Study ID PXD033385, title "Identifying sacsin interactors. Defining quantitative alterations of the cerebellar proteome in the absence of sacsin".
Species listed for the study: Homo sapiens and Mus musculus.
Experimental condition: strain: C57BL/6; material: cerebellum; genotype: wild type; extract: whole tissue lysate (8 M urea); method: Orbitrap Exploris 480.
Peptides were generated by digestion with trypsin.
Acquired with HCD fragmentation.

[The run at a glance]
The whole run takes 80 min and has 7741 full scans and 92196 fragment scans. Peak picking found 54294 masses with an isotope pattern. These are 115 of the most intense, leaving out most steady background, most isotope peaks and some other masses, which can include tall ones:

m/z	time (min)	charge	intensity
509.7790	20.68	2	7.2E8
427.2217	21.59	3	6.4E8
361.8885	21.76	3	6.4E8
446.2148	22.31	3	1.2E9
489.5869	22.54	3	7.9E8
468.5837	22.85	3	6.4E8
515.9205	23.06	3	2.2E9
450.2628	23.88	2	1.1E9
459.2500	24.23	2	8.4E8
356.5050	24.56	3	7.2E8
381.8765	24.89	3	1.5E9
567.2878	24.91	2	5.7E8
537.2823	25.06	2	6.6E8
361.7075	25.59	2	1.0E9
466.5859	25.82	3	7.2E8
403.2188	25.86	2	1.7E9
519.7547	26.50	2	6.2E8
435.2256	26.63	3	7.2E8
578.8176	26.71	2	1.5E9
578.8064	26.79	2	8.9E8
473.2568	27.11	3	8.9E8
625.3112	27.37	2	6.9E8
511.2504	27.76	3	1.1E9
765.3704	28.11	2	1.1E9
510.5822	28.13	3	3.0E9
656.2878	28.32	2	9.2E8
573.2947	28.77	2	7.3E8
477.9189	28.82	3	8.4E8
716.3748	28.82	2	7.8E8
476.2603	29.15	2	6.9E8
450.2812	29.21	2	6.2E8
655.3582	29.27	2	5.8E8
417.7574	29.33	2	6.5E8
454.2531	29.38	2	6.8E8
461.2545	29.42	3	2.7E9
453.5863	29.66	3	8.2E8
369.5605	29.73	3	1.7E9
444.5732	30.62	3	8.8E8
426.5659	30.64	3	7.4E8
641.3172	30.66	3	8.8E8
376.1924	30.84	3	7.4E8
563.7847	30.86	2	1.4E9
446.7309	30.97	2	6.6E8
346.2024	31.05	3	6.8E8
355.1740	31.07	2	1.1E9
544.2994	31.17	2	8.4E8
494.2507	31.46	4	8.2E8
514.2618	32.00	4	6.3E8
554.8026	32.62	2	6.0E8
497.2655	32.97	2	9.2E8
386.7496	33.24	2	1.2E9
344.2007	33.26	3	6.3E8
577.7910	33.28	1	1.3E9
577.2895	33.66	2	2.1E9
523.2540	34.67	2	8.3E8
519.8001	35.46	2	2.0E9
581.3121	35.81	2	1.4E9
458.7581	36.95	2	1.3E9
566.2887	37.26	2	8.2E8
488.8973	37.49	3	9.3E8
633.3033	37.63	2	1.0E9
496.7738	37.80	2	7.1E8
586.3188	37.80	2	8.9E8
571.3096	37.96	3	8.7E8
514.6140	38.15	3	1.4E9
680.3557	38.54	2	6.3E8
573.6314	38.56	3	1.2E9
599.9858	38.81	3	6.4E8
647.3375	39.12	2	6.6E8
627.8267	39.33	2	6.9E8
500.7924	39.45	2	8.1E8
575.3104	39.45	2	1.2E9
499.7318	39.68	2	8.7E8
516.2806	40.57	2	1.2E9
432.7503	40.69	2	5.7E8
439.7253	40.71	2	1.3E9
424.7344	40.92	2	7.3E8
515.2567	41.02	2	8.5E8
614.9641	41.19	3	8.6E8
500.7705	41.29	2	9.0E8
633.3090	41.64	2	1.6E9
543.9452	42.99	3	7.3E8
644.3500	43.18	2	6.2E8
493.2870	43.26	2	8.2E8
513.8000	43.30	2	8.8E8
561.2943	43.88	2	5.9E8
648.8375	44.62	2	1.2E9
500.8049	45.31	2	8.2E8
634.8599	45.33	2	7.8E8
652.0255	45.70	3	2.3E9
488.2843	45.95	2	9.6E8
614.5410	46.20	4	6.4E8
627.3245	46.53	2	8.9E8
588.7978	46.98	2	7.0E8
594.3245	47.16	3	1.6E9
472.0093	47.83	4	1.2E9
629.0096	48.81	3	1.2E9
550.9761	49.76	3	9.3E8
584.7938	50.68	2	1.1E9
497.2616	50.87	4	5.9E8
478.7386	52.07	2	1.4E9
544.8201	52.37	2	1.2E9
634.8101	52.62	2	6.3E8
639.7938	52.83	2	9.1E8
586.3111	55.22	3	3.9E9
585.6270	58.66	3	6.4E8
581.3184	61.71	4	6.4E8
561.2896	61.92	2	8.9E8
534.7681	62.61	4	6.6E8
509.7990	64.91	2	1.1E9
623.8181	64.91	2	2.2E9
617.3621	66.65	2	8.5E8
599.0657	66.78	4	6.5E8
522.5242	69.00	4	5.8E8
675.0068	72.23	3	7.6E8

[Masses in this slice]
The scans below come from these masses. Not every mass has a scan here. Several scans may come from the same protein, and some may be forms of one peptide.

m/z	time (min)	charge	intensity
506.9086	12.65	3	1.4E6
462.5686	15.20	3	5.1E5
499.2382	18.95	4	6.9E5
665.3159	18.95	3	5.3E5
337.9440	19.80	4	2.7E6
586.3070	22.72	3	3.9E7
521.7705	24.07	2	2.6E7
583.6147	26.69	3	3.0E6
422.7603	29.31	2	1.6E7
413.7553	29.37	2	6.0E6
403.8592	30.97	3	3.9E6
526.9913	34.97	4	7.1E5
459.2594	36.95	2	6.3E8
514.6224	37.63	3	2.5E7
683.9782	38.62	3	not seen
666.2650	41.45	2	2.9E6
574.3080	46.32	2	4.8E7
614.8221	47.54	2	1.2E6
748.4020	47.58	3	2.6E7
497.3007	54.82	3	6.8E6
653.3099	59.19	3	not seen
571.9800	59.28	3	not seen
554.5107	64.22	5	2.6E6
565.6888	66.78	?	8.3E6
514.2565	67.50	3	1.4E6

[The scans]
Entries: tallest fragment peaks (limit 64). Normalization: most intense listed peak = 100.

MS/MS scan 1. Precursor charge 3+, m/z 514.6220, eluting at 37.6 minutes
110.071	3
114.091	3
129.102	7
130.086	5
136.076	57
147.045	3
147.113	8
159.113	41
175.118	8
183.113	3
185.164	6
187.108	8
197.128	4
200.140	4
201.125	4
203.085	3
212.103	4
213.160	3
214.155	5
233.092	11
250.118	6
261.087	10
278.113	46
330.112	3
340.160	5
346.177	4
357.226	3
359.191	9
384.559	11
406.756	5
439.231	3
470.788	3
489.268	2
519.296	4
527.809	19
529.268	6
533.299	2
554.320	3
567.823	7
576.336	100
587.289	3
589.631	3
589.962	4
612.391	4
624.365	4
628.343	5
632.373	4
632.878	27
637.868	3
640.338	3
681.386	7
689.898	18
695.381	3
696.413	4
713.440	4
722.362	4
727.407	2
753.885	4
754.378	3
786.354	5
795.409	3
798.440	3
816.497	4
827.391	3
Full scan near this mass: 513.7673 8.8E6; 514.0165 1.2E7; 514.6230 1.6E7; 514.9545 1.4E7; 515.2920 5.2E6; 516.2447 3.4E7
Sequence: YNLPNQVTPLARR - almost certain
Peaks accounted for:
y1 175.118
y5 612.391
y6 713.440
y6++ 357.226
y7++ 406.756
y8++ 470.788
y9++ 527.809
y10++ 576.336
y10+++ 384.559
y11++ 632.878
y12++ 689.898
b2 278.113
y6-NH3 696.413
y9-NH3++ 519.296
y10-NH3++ 567.823
y11-NH3++ 624.365
y12-NH3++ 681.386
b2-NH3 261.087
a2 250.118
internal-VT-H2O 183.113
internal-VT 201.125
internal-PN 212.103
internal-PNQ 340.160
internal-NLPN 439.231
immonium Y 136.076

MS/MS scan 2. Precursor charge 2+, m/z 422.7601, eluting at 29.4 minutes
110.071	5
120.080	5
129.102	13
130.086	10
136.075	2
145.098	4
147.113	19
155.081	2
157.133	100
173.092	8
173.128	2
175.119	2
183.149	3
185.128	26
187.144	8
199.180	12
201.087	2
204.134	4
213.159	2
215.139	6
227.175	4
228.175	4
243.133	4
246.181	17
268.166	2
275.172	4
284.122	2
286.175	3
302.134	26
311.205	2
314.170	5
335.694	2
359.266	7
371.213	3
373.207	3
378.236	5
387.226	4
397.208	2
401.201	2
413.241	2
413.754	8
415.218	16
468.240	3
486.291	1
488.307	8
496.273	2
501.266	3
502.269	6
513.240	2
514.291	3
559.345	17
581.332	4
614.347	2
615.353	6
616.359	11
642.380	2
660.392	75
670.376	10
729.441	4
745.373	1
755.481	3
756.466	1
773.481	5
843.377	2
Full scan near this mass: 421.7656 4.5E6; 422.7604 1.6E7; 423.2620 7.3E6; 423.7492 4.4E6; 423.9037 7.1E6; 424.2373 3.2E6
Sequence: ALTAEIVK - almost certain
Peaks accounted for:
y1 147.113
y2 246.181
y3 359.266
y4 488.307
y5 559.345
y6 660.392
y7 773.481
b2 185.128
b3 286.175
y1-H2O 129.102
y1-NH3 130.086
y6-H2O 642.380
y7-H2O++ 378.236
b3-H2O 268.166
b5-H2O 468.240
b6-H2O 581.332
a2 157.133
precursor-H2O++ 413.754
internal-TA-CO 145.098
internal-TA-H2O 155.081
internal-TA 173.092
internal-LT-CO 187.144
internal-AE 201.087
internal-IV 213.159
internal-LT 215.139
internal-EI 243.133
internal-TAE-H2O 284.122
internal-TAE 302.134
internal-AEI 314.170
internal-AEIV 413.241
internal-LTAE 415.218

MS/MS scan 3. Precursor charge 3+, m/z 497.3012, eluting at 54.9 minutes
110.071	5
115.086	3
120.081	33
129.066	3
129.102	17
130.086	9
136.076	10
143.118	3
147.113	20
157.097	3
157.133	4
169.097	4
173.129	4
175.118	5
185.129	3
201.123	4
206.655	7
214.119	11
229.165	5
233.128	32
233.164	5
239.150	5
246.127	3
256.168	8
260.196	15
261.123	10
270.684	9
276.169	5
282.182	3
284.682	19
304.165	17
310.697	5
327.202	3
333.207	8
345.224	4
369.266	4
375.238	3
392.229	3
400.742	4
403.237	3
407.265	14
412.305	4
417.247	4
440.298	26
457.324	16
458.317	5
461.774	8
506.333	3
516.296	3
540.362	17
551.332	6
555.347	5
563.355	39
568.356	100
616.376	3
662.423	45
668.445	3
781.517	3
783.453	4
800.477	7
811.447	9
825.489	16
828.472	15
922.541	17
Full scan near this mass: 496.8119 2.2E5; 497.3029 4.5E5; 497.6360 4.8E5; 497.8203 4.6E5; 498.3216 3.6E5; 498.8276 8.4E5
Sequence: VRLAQPYVGVFLK - almost certain
Peaks accounted for:
y1 147.113
y2 260.196
y3 407.265
y4 506.333
y5 563.355
y5++ 282.182
y6 662.423
y7 825.489
y8 922.541
y8++ 461.774
b4 440.298
b5 568.356
b5++ 284.682
b6++ 333.207
b7 828.472
y1-H2O 129.102
y1-NH3 130.086
b2-NH3 239.150
b2-NH3++ 120.081
b5-NH3 551.332
b5-NH3++ 276.169
b7-NH3 811.447
a4 412.305
a5 540.362
a7 800.477
internal-VG 157.097
internal-LA-CO 157.133
internal-LA 185.129
internal-PY-CO 233.128
internal-PY 261.123
internal-GVF 304.165
internal-GVFL 417.247
immonium Y 136.076

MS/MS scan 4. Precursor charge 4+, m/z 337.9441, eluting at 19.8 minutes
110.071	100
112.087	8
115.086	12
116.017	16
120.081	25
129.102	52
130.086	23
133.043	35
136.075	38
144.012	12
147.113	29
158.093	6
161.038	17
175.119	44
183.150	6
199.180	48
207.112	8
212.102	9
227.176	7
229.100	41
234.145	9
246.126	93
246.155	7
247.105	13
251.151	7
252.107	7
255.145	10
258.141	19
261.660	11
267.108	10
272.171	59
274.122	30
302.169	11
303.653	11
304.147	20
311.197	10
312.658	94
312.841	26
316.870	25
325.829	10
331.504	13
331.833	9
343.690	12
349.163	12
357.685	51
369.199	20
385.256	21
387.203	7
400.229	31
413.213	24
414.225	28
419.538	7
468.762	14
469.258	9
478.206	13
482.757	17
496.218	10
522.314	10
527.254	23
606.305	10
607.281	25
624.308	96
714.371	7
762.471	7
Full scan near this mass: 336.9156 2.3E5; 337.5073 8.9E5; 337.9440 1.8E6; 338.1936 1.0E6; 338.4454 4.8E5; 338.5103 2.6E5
Sequence: RRSDAQIHIPR - almost certain
Peaks accounted for:
y1 175.119
y2 272.171
y3 385.256
y4 522.314
y4++ 261.660
b6++ 357.685
b7++ 414.225
b8++ 482.757
y1-NH3 158.093
y2-NH3 255.145
immonium H 110.071
immonium R-NH3 112.087

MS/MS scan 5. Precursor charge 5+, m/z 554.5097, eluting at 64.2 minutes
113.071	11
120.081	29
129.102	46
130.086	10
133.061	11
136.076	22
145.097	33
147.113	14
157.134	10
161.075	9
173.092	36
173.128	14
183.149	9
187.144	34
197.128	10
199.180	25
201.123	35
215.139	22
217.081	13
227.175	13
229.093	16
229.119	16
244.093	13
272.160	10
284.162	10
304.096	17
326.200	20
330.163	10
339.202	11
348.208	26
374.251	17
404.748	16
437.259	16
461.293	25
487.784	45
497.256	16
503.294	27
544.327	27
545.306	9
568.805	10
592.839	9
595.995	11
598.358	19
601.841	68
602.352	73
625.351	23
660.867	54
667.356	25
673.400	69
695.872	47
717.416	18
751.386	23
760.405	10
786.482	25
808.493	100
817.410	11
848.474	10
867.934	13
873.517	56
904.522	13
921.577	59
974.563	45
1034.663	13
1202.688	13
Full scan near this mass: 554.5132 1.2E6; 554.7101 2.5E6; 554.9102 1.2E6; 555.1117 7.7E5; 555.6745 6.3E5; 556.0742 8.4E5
Sequence: TAVKPTPIILTDQGMDLTSLAVEARK - almost certain
Peaks accounted for:
y1 147.113
y3 374.251
y4 503.294
y6 673.400
y7 786.482
y8 873.517
y8++ 437.259
y9 974.563
y9++ 487.784
y10++ 544.327
y11++ 601.841
y12++ 667.356
y13++ 695.872
y15++ 817.410
y16++ 867.934
b2 173.092
b3 272.160
b6 598.358
b7++ 348.208
b8 808.493
b8++ 404.748
b9 921.577
b9++ 461.293
b10 1034.663
y1-H2O 129.102
y1-NH3 130.086
y11-H2O++ 592.839
y14-NH3++ 751.386
b7-H2O++ 339.202
a2 145.097
internal-SL-CO 173.128
internal-LT-CO 187.144
internal-LT-H2O 197.128
internal-II-CO 199.180
internal-SL 201.123
internal-LT 215.139
internal-TD 217.081
internal-II 227.175
internal-DL 229.119
internal-DQ 244.093
internal-GMD 304.096

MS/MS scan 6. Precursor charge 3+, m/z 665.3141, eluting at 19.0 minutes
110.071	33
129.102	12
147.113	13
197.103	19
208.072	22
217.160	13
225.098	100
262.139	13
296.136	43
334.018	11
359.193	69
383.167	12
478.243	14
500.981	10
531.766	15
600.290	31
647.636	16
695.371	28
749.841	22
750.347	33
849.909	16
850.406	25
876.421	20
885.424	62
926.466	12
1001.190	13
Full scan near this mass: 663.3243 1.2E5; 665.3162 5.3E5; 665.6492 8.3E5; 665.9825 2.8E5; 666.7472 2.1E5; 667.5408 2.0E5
Sequence: SHASLPSDHHETPPAAPDK - almost certain
Peaks accounted for:
y1 147.113
y2 262.139
y3 359.193
y7 695.371
y10++ 531.766
y11++ 600.290
y14++ 749.841
y16++ 849.909
y17++ 885.424
b2 225.098
b3 296.136
b4 383.167
y1-H2O 129.102
y17-H2O++ 876.421
b5-H2O 478.243
a2 197.103
immonium H 110.071
y14++ iso1 750.347
y16++ iso1 850.406

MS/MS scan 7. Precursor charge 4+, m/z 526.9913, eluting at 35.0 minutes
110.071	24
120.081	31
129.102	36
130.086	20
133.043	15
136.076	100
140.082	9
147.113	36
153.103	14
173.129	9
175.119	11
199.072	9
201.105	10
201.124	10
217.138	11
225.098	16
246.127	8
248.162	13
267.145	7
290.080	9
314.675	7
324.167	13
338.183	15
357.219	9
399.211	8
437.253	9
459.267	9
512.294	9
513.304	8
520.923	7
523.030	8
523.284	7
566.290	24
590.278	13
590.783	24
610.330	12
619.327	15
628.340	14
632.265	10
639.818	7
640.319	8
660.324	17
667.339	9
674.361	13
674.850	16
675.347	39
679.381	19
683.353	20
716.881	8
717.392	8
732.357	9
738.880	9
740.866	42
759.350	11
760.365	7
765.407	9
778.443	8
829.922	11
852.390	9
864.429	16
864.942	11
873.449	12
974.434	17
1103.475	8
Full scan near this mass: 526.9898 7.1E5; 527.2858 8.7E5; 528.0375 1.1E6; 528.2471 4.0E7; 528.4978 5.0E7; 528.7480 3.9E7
Sequence: SHVLELYC[+57.0215]ESQC[+57.0215]DSHLK - almost certain
Peaks accounted for:
y1 147.113
y6 759.350
y8 974.434
y9 1103.475
y10++ 632.265
b2 225.098
b3 324.167
b4 437.253
b5 566.290
b6 679.381
y1-H2O 129.102
y1-NH3 130.086
internal-SHL 338.183
immonium H 110.071
immonium C(cam) 133.043
immonium Y 136.076

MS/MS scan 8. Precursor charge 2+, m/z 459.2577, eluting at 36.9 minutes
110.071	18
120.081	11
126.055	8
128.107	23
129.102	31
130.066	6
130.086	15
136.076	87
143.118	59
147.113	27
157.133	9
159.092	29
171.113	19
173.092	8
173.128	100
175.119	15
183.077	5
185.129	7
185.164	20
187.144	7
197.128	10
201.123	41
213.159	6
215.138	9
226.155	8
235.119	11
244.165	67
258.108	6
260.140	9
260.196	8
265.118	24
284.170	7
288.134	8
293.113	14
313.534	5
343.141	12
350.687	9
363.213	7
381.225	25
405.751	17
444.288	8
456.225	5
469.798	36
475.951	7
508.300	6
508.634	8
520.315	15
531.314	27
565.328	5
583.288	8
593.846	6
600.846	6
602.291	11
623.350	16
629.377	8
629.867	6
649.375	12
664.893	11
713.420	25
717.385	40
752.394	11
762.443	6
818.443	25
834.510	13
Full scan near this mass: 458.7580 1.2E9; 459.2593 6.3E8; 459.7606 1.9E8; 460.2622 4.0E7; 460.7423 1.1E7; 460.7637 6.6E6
Sequence: VTWSSIPK - more likely than not; else VTWSTVPK - less likely
Peaks accounted for (first sequence):
y1 147.113
y2 244.165
y5 531.314
y6 717.385
y7 818.443
b2 201.123
y1-H2O 129.102
y1-NH3 130.086
y2-H2O 226.155
y6-NH3++ 350.687
b4-H2O 456.225
a2 173.128
immonium W 159.092

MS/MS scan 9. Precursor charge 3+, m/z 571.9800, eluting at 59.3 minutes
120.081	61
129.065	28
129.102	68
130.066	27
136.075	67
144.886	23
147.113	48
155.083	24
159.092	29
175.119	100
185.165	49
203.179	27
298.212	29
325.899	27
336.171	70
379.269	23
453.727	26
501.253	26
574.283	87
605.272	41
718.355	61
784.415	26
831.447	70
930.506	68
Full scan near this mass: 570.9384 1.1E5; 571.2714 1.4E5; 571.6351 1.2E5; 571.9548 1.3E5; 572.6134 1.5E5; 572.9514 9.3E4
Sequence: TKTENPLVLIDEVDK - almost certain
Peaks accounted for:
y1 147.113
y5 605.272
y6 718.355
y7 831.447
y8 930.506
b5 574.283
b6++ 336.171
b7 784.415
y1-H2O 129.102

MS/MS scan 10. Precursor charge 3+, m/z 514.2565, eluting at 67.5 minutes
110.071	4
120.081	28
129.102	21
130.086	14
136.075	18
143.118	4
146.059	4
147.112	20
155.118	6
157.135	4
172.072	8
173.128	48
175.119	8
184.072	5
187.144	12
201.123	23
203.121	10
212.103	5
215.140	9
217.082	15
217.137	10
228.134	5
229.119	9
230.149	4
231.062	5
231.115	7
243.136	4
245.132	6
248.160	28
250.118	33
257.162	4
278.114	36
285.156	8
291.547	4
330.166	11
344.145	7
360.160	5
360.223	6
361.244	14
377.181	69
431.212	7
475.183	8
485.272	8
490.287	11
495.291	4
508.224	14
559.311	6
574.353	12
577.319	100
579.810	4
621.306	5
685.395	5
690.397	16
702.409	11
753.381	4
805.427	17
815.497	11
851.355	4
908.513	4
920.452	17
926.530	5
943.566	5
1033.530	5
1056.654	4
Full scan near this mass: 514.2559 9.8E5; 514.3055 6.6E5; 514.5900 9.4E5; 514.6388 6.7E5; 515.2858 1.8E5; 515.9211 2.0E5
Sequence: NYVMIDDISELTK - almost certain
Peaks accounted for:
y1 147.112
y2 248.160
y3 361.244
y4 490.287
y5 577.319
y6 690.397
y7 805.427
y8 920.452
y9 1033.530
b2 278.114
b3 377.181
b4 508.224
b5 621.306
b7 851.355
y1-H2O 129.102
y1-NH3 130.086
y2-H2O 230.149
y5-H2O 559.311
b3-NH3 360.160
a2 250.118
internal-IS-CO 173.128
internal-LT-CO 187.144
internal-IS 201.123
internal-VM-CO 203.121
internal-LT 215.140
internal-SE 217.082
internal-MI-CO 217.137
internal-ID 229.119
internal-DD 231.062
internal-VM 231.115
internal-EL 243.136
internal-MI 245.132
internal-ISE 330.166
internal-IDD 344.145
internal-SELT 431.212
internal-MIDD 475.183
immonium Y 136.075

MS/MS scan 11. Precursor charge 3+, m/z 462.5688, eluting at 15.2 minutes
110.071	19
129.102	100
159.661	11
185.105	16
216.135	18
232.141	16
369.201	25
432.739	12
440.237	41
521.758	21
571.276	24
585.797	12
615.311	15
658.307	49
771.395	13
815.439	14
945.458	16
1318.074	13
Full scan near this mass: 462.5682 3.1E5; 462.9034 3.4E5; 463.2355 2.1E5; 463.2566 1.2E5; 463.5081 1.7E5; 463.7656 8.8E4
Sequence: AGSKPSSLSMAHGR - almost certain
Peaks accounted for:
y2 232.141
y3 369.201
y3++ 185.105
y4 440.237
y5 571.276
y6 658.307
y7 771.395
y9 945.458
y10++ 521.758
b7 615.311
internal-SK 216.135
immonium H 110.071

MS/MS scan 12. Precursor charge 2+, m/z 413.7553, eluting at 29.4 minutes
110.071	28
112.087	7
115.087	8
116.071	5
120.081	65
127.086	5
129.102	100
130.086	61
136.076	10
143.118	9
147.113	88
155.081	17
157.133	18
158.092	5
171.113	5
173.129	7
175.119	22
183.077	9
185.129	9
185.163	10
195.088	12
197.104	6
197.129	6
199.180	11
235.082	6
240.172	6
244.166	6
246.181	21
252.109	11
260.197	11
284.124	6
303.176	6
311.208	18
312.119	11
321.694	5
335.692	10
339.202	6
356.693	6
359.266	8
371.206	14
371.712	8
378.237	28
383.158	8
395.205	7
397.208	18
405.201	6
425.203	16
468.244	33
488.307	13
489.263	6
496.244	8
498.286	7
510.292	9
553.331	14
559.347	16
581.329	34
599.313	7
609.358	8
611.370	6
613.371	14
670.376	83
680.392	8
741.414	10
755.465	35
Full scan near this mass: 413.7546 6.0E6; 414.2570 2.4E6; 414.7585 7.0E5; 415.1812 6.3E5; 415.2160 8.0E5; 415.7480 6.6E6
Relative to scan 2, this peptide measures about 18.01 Da lighter. Shared peaks include scan 2's b2, y1, y2, y3, y4 and y5. Shifted by that mass: that scan's y7 to 755.465.
Sequence: ALT[-18.0106]AEIVK - highly likely
Peaks accounted for:
y1 147.113
y2 246.181
y3 359.266
y4 488.307
y5 559.347
y6++ 321.694
y7 755.465
y7++ 378.237
b2 185.129
b4 339.202
b5 468.244
b6 581.329
b7 680.392
y1-H2O 129.102
y1-NH3 130.086
a2 157.133
a3 240.172
a4 311.208
a6 553.331
internal-T[-18.0106]AE 284.124
internal-LT[-18.0106]AE 397.208

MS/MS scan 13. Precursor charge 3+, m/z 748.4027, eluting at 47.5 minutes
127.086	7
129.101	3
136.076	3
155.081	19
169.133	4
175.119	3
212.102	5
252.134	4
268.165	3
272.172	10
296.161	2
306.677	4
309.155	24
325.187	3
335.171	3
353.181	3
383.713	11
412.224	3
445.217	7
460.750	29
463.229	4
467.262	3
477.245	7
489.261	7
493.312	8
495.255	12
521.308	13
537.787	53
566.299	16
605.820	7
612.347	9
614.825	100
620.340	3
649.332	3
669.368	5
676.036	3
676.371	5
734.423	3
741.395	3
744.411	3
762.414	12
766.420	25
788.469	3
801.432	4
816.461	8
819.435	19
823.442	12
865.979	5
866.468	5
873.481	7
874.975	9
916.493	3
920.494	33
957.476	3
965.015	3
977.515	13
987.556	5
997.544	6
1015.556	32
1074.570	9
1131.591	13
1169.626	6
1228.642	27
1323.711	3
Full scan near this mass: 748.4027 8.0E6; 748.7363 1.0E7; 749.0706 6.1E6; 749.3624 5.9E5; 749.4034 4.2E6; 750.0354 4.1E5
Sequence: AAGPPTPGLGPVPGPGPGPGPGSVPR - almost certain
Peaks accounted for:
y1 175.119
y2 272.172
y6 612.347
y6++ 306.677
y7 669.368
y8 766.420
y8++ 383.713
y9 823.442
y9++ 412.224
y10 920.494
y10++ 460.750
y11 977.515
y11++ 489.261
y12 1074.570
y12++ 537.787
y13 1131.591
y13++ 566.299
y14 1228.642
y14++ 614.825
y17++ 741.395
y20++ 874.975
b6 495.255
b8 649.332
b9 762.414
b10 819.435
b11 916.493
b12 1015.556
b14 1169.626
b16 1323.711
y14-H2O++ 605.820
y20-NH3++ 866.468
y22-H2O++ 965.015
b6-H2O 477.245
b10-H2O 801.432
b12-H2O 997.544
a6 467.262
a9 734.423
a12 987.556
internal-GP-CO 127.086
internal-GP 155.081
internal-GPG 212.102
internal-GPP 252.134
internal-PGL 268.165
internal-PPT 296.161
internal-PGPG 309.155
internal-PGLG 325.187
internal-GPPT 353.181
internal-PGPGPG 463.229
internal-PGLGPV 521.308

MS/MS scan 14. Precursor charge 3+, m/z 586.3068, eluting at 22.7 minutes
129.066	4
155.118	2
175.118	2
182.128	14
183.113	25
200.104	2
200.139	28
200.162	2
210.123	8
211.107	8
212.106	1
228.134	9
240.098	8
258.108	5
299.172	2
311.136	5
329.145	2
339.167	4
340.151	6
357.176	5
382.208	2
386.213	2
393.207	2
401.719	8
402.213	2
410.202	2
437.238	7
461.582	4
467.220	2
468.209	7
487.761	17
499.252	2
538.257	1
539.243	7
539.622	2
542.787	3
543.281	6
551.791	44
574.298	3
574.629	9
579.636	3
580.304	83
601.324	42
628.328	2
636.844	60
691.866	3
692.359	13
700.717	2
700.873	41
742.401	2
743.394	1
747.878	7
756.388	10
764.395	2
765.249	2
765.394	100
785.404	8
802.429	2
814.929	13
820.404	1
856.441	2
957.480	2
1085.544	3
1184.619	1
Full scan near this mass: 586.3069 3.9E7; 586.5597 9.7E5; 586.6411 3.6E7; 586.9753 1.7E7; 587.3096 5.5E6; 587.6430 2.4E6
Sequence: QVEQAVQTAPYRGGPR - almost certain
Peaks accounted for:
y1 175.118
y4 386.213
y7 802.429
y7++ 401.719
y8++ 437.238
y9++ 487.761
y10++ 551.791
y11++ 601.324
y12++ 636.844
y13++ 700.873
y14++ 765.394
y15++ 814.929
b2 228.134
b3 357.176
y7-NH3 785.404
y7-NH3++ 393.207
y8-NH3 856.441
y9-NH3 957.480
y10-NH3 1085.544
y10-H2O++ 542.787
y10-NH3++ 543.281
y11-NH3 1184.619
y12-NH3++ 628.328
y13-H2O++ 691.866
y13-NH3++ 692.359
y14-H2O++ 756.388
b2-H2O 210.123
b2-NH3 211.107
b3-H2O 339.167
b3-NH3 340.151
b4-H2O 467.220
b4-NH3 468.209
b5-H2O 538.257
b5-NH3 539.243
a2 200.139
precursor-H2O+++ 580.304
internal-QA 200.104
internal-EQ-H2O 240.098
internal-EQ 258.108
internal-QAV 299.172
internal-EQA-H2O 311.136
internal-EQA 329.145

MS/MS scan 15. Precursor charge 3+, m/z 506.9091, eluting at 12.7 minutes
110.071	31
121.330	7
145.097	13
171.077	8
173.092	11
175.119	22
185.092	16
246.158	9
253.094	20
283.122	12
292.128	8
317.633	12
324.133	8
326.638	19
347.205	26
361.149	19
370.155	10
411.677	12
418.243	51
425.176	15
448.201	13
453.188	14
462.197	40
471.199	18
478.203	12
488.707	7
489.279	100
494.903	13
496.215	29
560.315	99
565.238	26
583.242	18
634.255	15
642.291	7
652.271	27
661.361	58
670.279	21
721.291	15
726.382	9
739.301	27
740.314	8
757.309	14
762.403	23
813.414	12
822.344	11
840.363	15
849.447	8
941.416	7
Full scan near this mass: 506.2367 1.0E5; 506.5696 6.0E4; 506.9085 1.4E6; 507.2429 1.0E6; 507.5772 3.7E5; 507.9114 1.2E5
Sequence: HDATASSSTTAAATAR - almost certain
Peaks accounted for:
y1 175.119
y2 246.158
y3 347.205
y4 418.243
y5 489.279
y6 560.315
y7 661.361
y8 762.403
y9 849.447
b2 253.094
b3 324.133
b4 425.176
b5 496.215
b6 583.242
b6++ 292.128
b7 670.279
b8 757.309
b5-H2O 478.203
b6-H2O 565.238
b6-H2O++ 283.122
b7-H2O 652.271
b7-H2O++ 326.638
b8-H2O 739.301
b8-H2O++ 370.155
b9-H2O 840.363
b10-H2O++ 471.199
internal-AT-CO 145.097
internal-AT 173.092
immonium H 110.071

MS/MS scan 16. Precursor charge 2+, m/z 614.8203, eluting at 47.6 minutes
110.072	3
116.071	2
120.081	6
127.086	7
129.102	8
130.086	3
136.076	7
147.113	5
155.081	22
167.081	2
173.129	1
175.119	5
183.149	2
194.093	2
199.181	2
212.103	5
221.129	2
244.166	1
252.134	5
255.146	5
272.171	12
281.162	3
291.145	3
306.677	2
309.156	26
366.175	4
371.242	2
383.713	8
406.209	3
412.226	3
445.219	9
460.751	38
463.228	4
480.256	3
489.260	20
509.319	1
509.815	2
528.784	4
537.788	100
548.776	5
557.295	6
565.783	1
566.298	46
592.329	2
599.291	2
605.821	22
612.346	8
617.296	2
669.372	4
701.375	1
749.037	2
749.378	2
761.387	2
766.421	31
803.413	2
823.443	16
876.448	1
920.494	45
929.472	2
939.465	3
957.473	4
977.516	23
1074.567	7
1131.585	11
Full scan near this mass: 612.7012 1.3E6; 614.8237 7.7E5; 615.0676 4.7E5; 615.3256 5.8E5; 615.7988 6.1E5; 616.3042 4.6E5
Against scan 13, the neutral mass is about 1014.56 Da lighter. Shared peaks include scan 13's y10, y10++, y11, y11++, y12, y12++, y13 and y13++. Shifted by that mass: that scan's b16 to 309.156 (b4 here).
Sequence: PGPGPGPGPGSVPR - highly likely
Peaks accounted for:
y1 175.119
y2 272.171
y3 371.242
y6 612.346
y7 669.372
y8 766.421
y8++ 383.713
y9 823.443
y9++ 412.226
y10 920.494
y10++ 460.751
y11 977.516
y11++ 489.260
y12 1074.567
y12++ 537.788
y13 1131.585
y13++ 566.298
b2 155.081
b3 252.134
b4 309.156
b5 406.209
b6 463.228
b12 957.473
y2-NH3 255.146
y11-H2O++ 480.256
y12-H2O++ 528.784
y13-H2O++ 557.295
b4-H2O 291.145
b6-H2O 445.219
b8-H2O 599.291
b12-H2O 939.465
a2 127.086
a4 281.162
precursor-H2O++ 605.821
internal-GPG 212.103

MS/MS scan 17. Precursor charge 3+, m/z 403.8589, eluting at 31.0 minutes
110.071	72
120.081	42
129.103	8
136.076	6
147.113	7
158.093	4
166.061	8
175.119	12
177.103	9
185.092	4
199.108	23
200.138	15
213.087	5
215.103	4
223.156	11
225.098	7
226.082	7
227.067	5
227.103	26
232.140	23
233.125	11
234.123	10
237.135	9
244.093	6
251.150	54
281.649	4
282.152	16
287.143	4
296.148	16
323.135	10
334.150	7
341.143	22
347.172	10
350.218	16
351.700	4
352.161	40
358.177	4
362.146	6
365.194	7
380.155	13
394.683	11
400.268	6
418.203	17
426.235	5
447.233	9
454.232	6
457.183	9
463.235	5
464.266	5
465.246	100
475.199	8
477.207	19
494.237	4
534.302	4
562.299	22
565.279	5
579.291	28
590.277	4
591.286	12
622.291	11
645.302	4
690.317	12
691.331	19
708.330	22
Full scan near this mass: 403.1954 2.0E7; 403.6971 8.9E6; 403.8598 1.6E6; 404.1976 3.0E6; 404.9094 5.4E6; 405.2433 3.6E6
Sequence: HSYSLGFADGR - almost certain
Peaks accounted for:
y1 175.119
y2 232.140
y3 347.172
y4 418.203
y5 565.279
y6 622.291
b2 225.098
b4 475.199
b6 645.302
y1-NH3 158.093
b4-H2O 457.183
internal-ADG 244.093
immonium H 110.071
immonium F 120.081
immonium Y 136.076

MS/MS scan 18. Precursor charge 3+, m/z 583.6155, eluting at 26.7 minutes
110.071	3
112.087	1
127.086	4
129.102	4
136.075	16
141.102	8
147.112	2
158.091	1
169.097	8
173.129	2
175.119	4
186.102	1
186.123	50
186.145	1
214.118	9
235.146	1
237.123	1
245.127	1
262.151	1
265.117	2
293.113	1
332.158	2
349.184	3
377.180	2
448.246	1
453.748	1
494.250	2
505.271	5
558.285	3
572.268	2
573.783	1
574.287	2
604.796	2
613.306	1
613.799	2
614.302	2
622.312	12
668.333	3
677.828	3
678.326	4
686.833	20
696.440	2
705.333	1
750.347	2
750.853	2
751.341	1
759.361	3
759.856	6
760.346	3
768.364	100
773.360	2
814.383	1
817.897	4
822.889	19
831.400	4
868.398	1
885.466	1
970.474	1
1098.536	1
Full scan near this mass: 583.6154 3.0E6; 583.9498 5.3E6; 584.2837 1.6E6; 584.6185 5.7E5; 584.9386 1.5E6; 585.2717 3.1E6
Sequence: NVYEQQRYYGVSSR - almost certain
Peaks accounted for:
y1 175.119
y2 262.151
y3 349.184
y4 448.246
y5 505.271
y6 668.333
y7 831.400
y8++ 494.250
y9++ 558.285
y10++ 622.312
y11++ 686.833
y12++ 768.364
y13++ 817.897
b2 214.118
b3 377.180
y1-NH3 158.091
y2-NH3 245.127
y3-NH3 332.158
y8-NH3 970.474
y9-NH3 1098.536
y10-H2O++ 613.306
y10-NH3++ 613.799
y11-H2O++ 677.828
y11-NH3++ 678.326
y12-H2O++ 759.361
y12-NH3++ 759.856
a2 186.123
internal-YE-CO 265.117
internal-YE 293.113
immonium R-NH3 112.087
immonium Y 136.075
y10-NH3++ iso1 614.302

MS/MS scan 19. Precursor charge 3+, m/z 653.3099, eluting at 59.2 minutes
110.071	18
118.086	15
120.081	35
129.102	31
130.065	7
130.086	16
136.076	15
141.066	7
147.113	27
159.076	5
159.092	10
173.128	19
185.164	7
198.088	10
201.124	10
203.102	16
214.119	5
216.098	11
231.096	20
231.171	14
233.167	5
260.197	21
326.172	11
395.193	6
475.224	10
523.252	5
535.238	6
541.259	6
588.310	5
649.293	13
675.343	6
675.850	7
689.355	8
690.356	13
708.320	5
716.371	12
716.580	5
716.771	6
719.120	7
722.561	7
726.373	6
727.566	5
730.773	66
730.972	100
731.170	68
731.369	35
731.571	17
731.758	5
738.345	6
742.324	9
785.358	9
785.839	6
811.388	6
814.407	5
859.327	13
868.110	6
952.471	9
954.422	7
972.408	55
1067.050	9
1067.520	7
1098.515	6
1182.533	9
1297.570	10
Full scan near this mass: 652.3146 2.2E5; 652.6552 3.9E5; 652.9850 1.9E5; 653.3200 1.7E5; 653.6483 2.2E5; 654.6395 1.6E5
Sequence: TEDSSAHMLPLDSQGASLV - almost certain
Peaks accounted for:
y1 118.086
y2 231.171
b2 231.096
b8 859.327
b9 972.408
b10++ 535.238
b11 1182.533
b12 1297.570
b12++ 649.293
b15++ 785.358
y13-H2O++ 675.343
y13-NH3++ 675.850
a2 203.102
internal-GAS-H2O 198.088
internal-GAS 216.098
internal-PLD 326.172
internal-PLDSQ 541.259
immonium H 110.071

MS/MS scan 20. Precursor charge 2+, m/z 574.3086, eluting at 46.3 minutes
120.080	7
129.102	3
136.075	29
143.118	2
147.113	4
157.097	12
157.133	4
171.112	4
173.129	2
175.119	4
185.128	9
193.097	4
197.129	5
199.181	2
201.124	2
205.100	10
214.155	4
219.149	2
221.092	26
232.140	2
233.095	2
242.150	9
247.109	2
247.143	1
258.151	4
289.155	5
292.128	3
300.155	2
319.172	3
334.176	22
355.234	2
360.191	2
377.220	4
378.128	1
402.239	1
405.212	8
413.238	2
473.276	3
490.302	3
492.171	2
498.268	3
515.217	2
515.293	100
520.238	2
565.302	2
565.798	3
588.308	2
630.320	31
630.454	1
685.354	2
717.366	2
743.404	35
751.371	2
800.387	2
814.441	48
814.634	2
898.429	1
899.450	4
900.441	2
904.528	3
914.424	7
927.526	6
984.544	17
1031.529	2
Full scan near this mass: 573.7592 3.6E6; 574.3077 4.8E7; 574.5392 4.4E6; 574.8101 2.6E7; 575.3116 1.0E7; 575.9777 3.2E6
Sequence: YGLALDPVSGR - almost certain
Peaks accounted for:
y1 175.119
y2 232.140
y3 319.172
y5 515.293
y5++ 258.151
y6 630.320
y7 743.404
y8 814.441
y9 927.526
y10 984.544
b2 221.092
b3 334.176
b4 405.212
y5-NH3 498.268
a2 193.097
a4 377.220
precursor-H2O++ 565.302
precursor-NH3++ 565.798
internal-GL-CO 143.118
internal-LA-CO 157.133
internal-GL 171.112
internal-LA 185.128
internal-PV 197.129
internal-GLA 242.150
internal-ALD 300.155
internal-GLAL 355.234
internal-LALD 413.238
immonium Y 136.075

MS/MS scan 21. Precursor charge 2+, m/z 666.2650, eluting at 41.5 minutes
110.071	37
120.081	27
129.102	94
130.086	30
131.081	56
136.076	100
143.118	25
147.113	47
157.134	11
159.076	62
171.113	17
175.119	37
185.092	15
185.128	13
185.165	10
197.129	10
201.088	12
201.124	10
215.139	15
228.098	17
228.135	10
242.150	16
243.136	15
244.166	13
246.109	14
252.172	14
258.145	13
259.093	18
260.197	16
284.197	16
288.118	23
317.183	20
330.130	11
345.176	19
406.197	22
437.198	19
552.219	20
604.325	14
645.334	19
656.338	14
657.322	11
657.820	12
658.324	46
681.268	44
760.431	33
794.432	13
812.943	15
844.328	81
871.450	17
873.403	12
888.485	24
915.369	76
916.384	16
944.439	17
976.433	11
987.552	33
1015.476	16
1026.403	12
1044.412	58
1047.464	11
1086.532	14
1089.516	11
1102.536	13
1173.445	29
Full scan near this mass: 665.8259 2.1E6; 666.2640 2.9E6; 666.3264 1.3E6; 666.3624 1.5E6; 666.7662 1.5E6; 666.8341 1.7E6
Sequence: SAEEAYEDMMR - almost certain
Peaks accounted for:
y1 175.119
y3 437.198
y4 552.219
y5 681.268
y6 844.328
y7 915.369
y8 1044.412
y9 1173.445
b2 159.076
b3 288.118
y8-H2O 1026.403
a2 131.081
internal-AEE 330.130
immonium Y 136.076

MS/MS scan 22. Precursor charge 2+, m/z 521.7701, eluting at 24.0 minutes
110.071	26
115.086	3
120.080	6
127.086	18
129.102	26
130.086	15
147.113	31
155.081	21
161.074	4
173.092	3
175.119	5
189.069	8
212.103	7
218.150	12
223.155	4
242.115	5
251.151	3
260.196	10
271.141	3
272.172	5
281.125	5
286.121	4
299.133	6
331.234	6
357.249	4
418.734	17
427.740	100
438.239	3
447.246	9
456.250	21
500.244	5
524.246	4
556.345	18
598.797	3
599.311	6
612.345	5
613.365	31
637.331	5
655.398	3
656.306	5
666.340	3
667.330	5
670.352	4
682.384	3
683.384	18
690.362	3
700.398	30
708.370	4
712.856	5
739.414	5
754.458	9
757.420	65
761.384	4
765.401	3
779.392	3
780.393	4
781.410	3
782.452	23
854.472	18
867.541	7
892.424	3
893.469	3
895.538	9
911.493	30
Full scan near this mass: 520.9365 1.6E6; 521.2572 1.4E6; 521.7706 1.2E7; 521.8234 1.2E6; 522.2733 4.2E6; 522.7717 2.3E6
Sequence: MGPGSGPGALAK - almost certain
Peaks accounted for:
y1 147.113
y2 218.150
y3 331.234
y6 556.345
y7 613.365
y8 700.398
y9 757.420
y10 854.472
y10++ 427.740
y11 911.493
y11++ 456.250
b2 189.069
b3 286.121
y1-H2O 129.102
y1-NH3 130.086
y8-H2O 682.384
y9-H2O 739.414
y10-H2O++ 418.734
y11-H2O++ 447.246
a2 161.074
internal-GP-CO 127.086
internal-GP 155.081
internal-GPG 212.103
internal-PGS 242.115
internal-GPGS 299.133

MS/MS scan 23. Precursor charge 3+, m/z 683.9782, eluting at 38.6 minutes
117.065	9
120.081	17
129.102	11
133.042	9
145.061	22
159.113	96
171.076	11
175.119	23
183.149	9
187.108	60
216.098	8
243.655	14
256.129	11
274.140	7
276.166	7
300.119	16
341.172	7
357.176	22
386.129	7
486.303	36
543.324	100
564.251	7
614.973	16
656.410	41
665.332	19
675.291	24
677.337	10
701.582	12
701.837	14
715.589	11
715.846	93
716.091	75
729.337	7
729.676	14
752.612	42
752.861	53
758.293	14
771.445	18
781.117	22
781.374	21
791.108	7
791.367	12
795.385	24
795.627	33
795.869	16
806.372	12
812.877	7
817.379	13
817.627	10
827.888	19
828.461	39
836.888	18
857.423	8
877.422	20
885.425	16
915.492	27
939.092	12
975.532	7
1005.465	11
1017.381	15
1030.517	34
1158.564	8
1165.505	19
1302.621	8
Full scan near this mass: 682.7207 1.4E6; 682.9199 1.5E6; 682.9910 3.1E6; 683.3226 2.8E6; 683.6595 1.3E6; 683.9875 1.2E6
Sequence: ERASAC[+57.0215]PLC[+57.0215]QAELNMGSR - highly likely
Peaks accounted for:
y1 175.119
y5 564.251
y6 677.337
y7 806.372
y8 877.422
y9 1005.465
y10 1165.505
b6 675.291
b8 885.425
a8 857.423
immonium C(cam) 133.042
Probable co-eluting peptide: SVSTPSDAGSQDSGDLGPLTR [z=3] - b2 187.108, b3 274.140, y2 276.166, y4 486.303, y5 543.324, y6 656.410, y8 828.461, y9 915.492, y10 1030.517, y11 1158.564, y13 1302.621

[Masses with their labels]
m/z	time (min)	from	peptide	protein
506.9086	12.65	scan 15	HDATASSSTTAAATAR	Bsn
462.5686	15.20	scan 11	AGSKPSSLSMAHGR	Bsn
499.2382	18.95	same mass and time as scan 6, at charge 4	SHASLPSDHHETPPAAPDK	Chl1
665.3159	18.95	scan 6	SHASLPSDHHETPPAAPDK	Chl1
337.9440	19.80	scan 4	RRSDAQIHIPR	Serpina1d
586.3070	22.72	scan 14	QVEQAVQTAPYRGGPR	Bsn
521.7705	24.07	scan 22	MGPGSGPGALAK	Bsn
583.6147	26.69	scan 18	NVYEQQRYYGVSSR	Bsn
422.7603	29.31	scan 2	ALTAEIVK	Lonp1
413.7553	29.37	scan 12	ALT[-18.0106]AEIVK	Lonp1
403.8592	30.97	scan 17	HSYSLGFADGR	Bsn
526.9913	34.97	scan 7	SHVLELYC[+57.0215]ESQC[+57.0215]DSHLK	Chl1
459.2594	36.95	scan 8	VTWSSIPK (uncertain)	Chl1, if the peptide is right
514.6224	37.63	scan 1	YNLPNQVTPLARR	Bsn
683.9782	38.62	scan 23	ERASAC[+57.0215]PLC[+57.0215]QAELNMGSR	Bsn
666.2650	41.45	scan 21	SAEEAYEDMMR	Bsn
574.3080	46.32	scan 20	YGLALDPVSGR	Bsn
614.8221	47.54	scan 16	PGPGPGPGPGSVPR	Bsn
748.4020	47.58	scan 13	AAGPPTPGLGPVPGPGPGPGPGSVPR	Bsn
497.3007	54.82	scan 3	VRLAQPYVGVFLK	Lonp1
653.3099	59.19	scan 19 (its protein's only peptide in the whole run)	TEDSSAHMLPLDSQGASLV	Ppp1r1a (rests on one peptide)
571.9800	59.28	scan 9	TKTENPLVLIDEVDK	Lonp1
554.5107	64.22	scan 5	TAVKPTPIILTDQGMDLTSLAVEARK	Bsn
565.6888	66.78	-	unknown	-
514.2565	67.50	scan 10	NYVMIDDISELTK	Bsn

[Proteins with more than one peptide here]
- Scans 1, 5, 10, 11, 13, 14, 15, 16, 17, 18, 20, 21, 22 and 23: 14 peptides of Protein bassoon (Bsn, O88737). These scans cover residues 50-75, 418-429, 459-476, 1193-1203, 1673-1709, 1781-1796, 1807-1819, 2026-2036, 2653-2668, 3239-3251, 3424-3437 and 3489-3502 of its 3942 residues.
- Scans 2, 3, 9 and 12: 3 peptides of Lon protease homolog, mitochondrial (Lonp1, Q8CGK3). These scans cover residues 145-157, 280-287 and 569-583 of its 949 residues.
- Scans 6 and 7: 2 peptides of Neural cell adhesion molecule L1-like protein (Chl1, P70232). These scans cover residues 529-545 and 695-713 of its 1209 residues. Scan 8 may belong here too.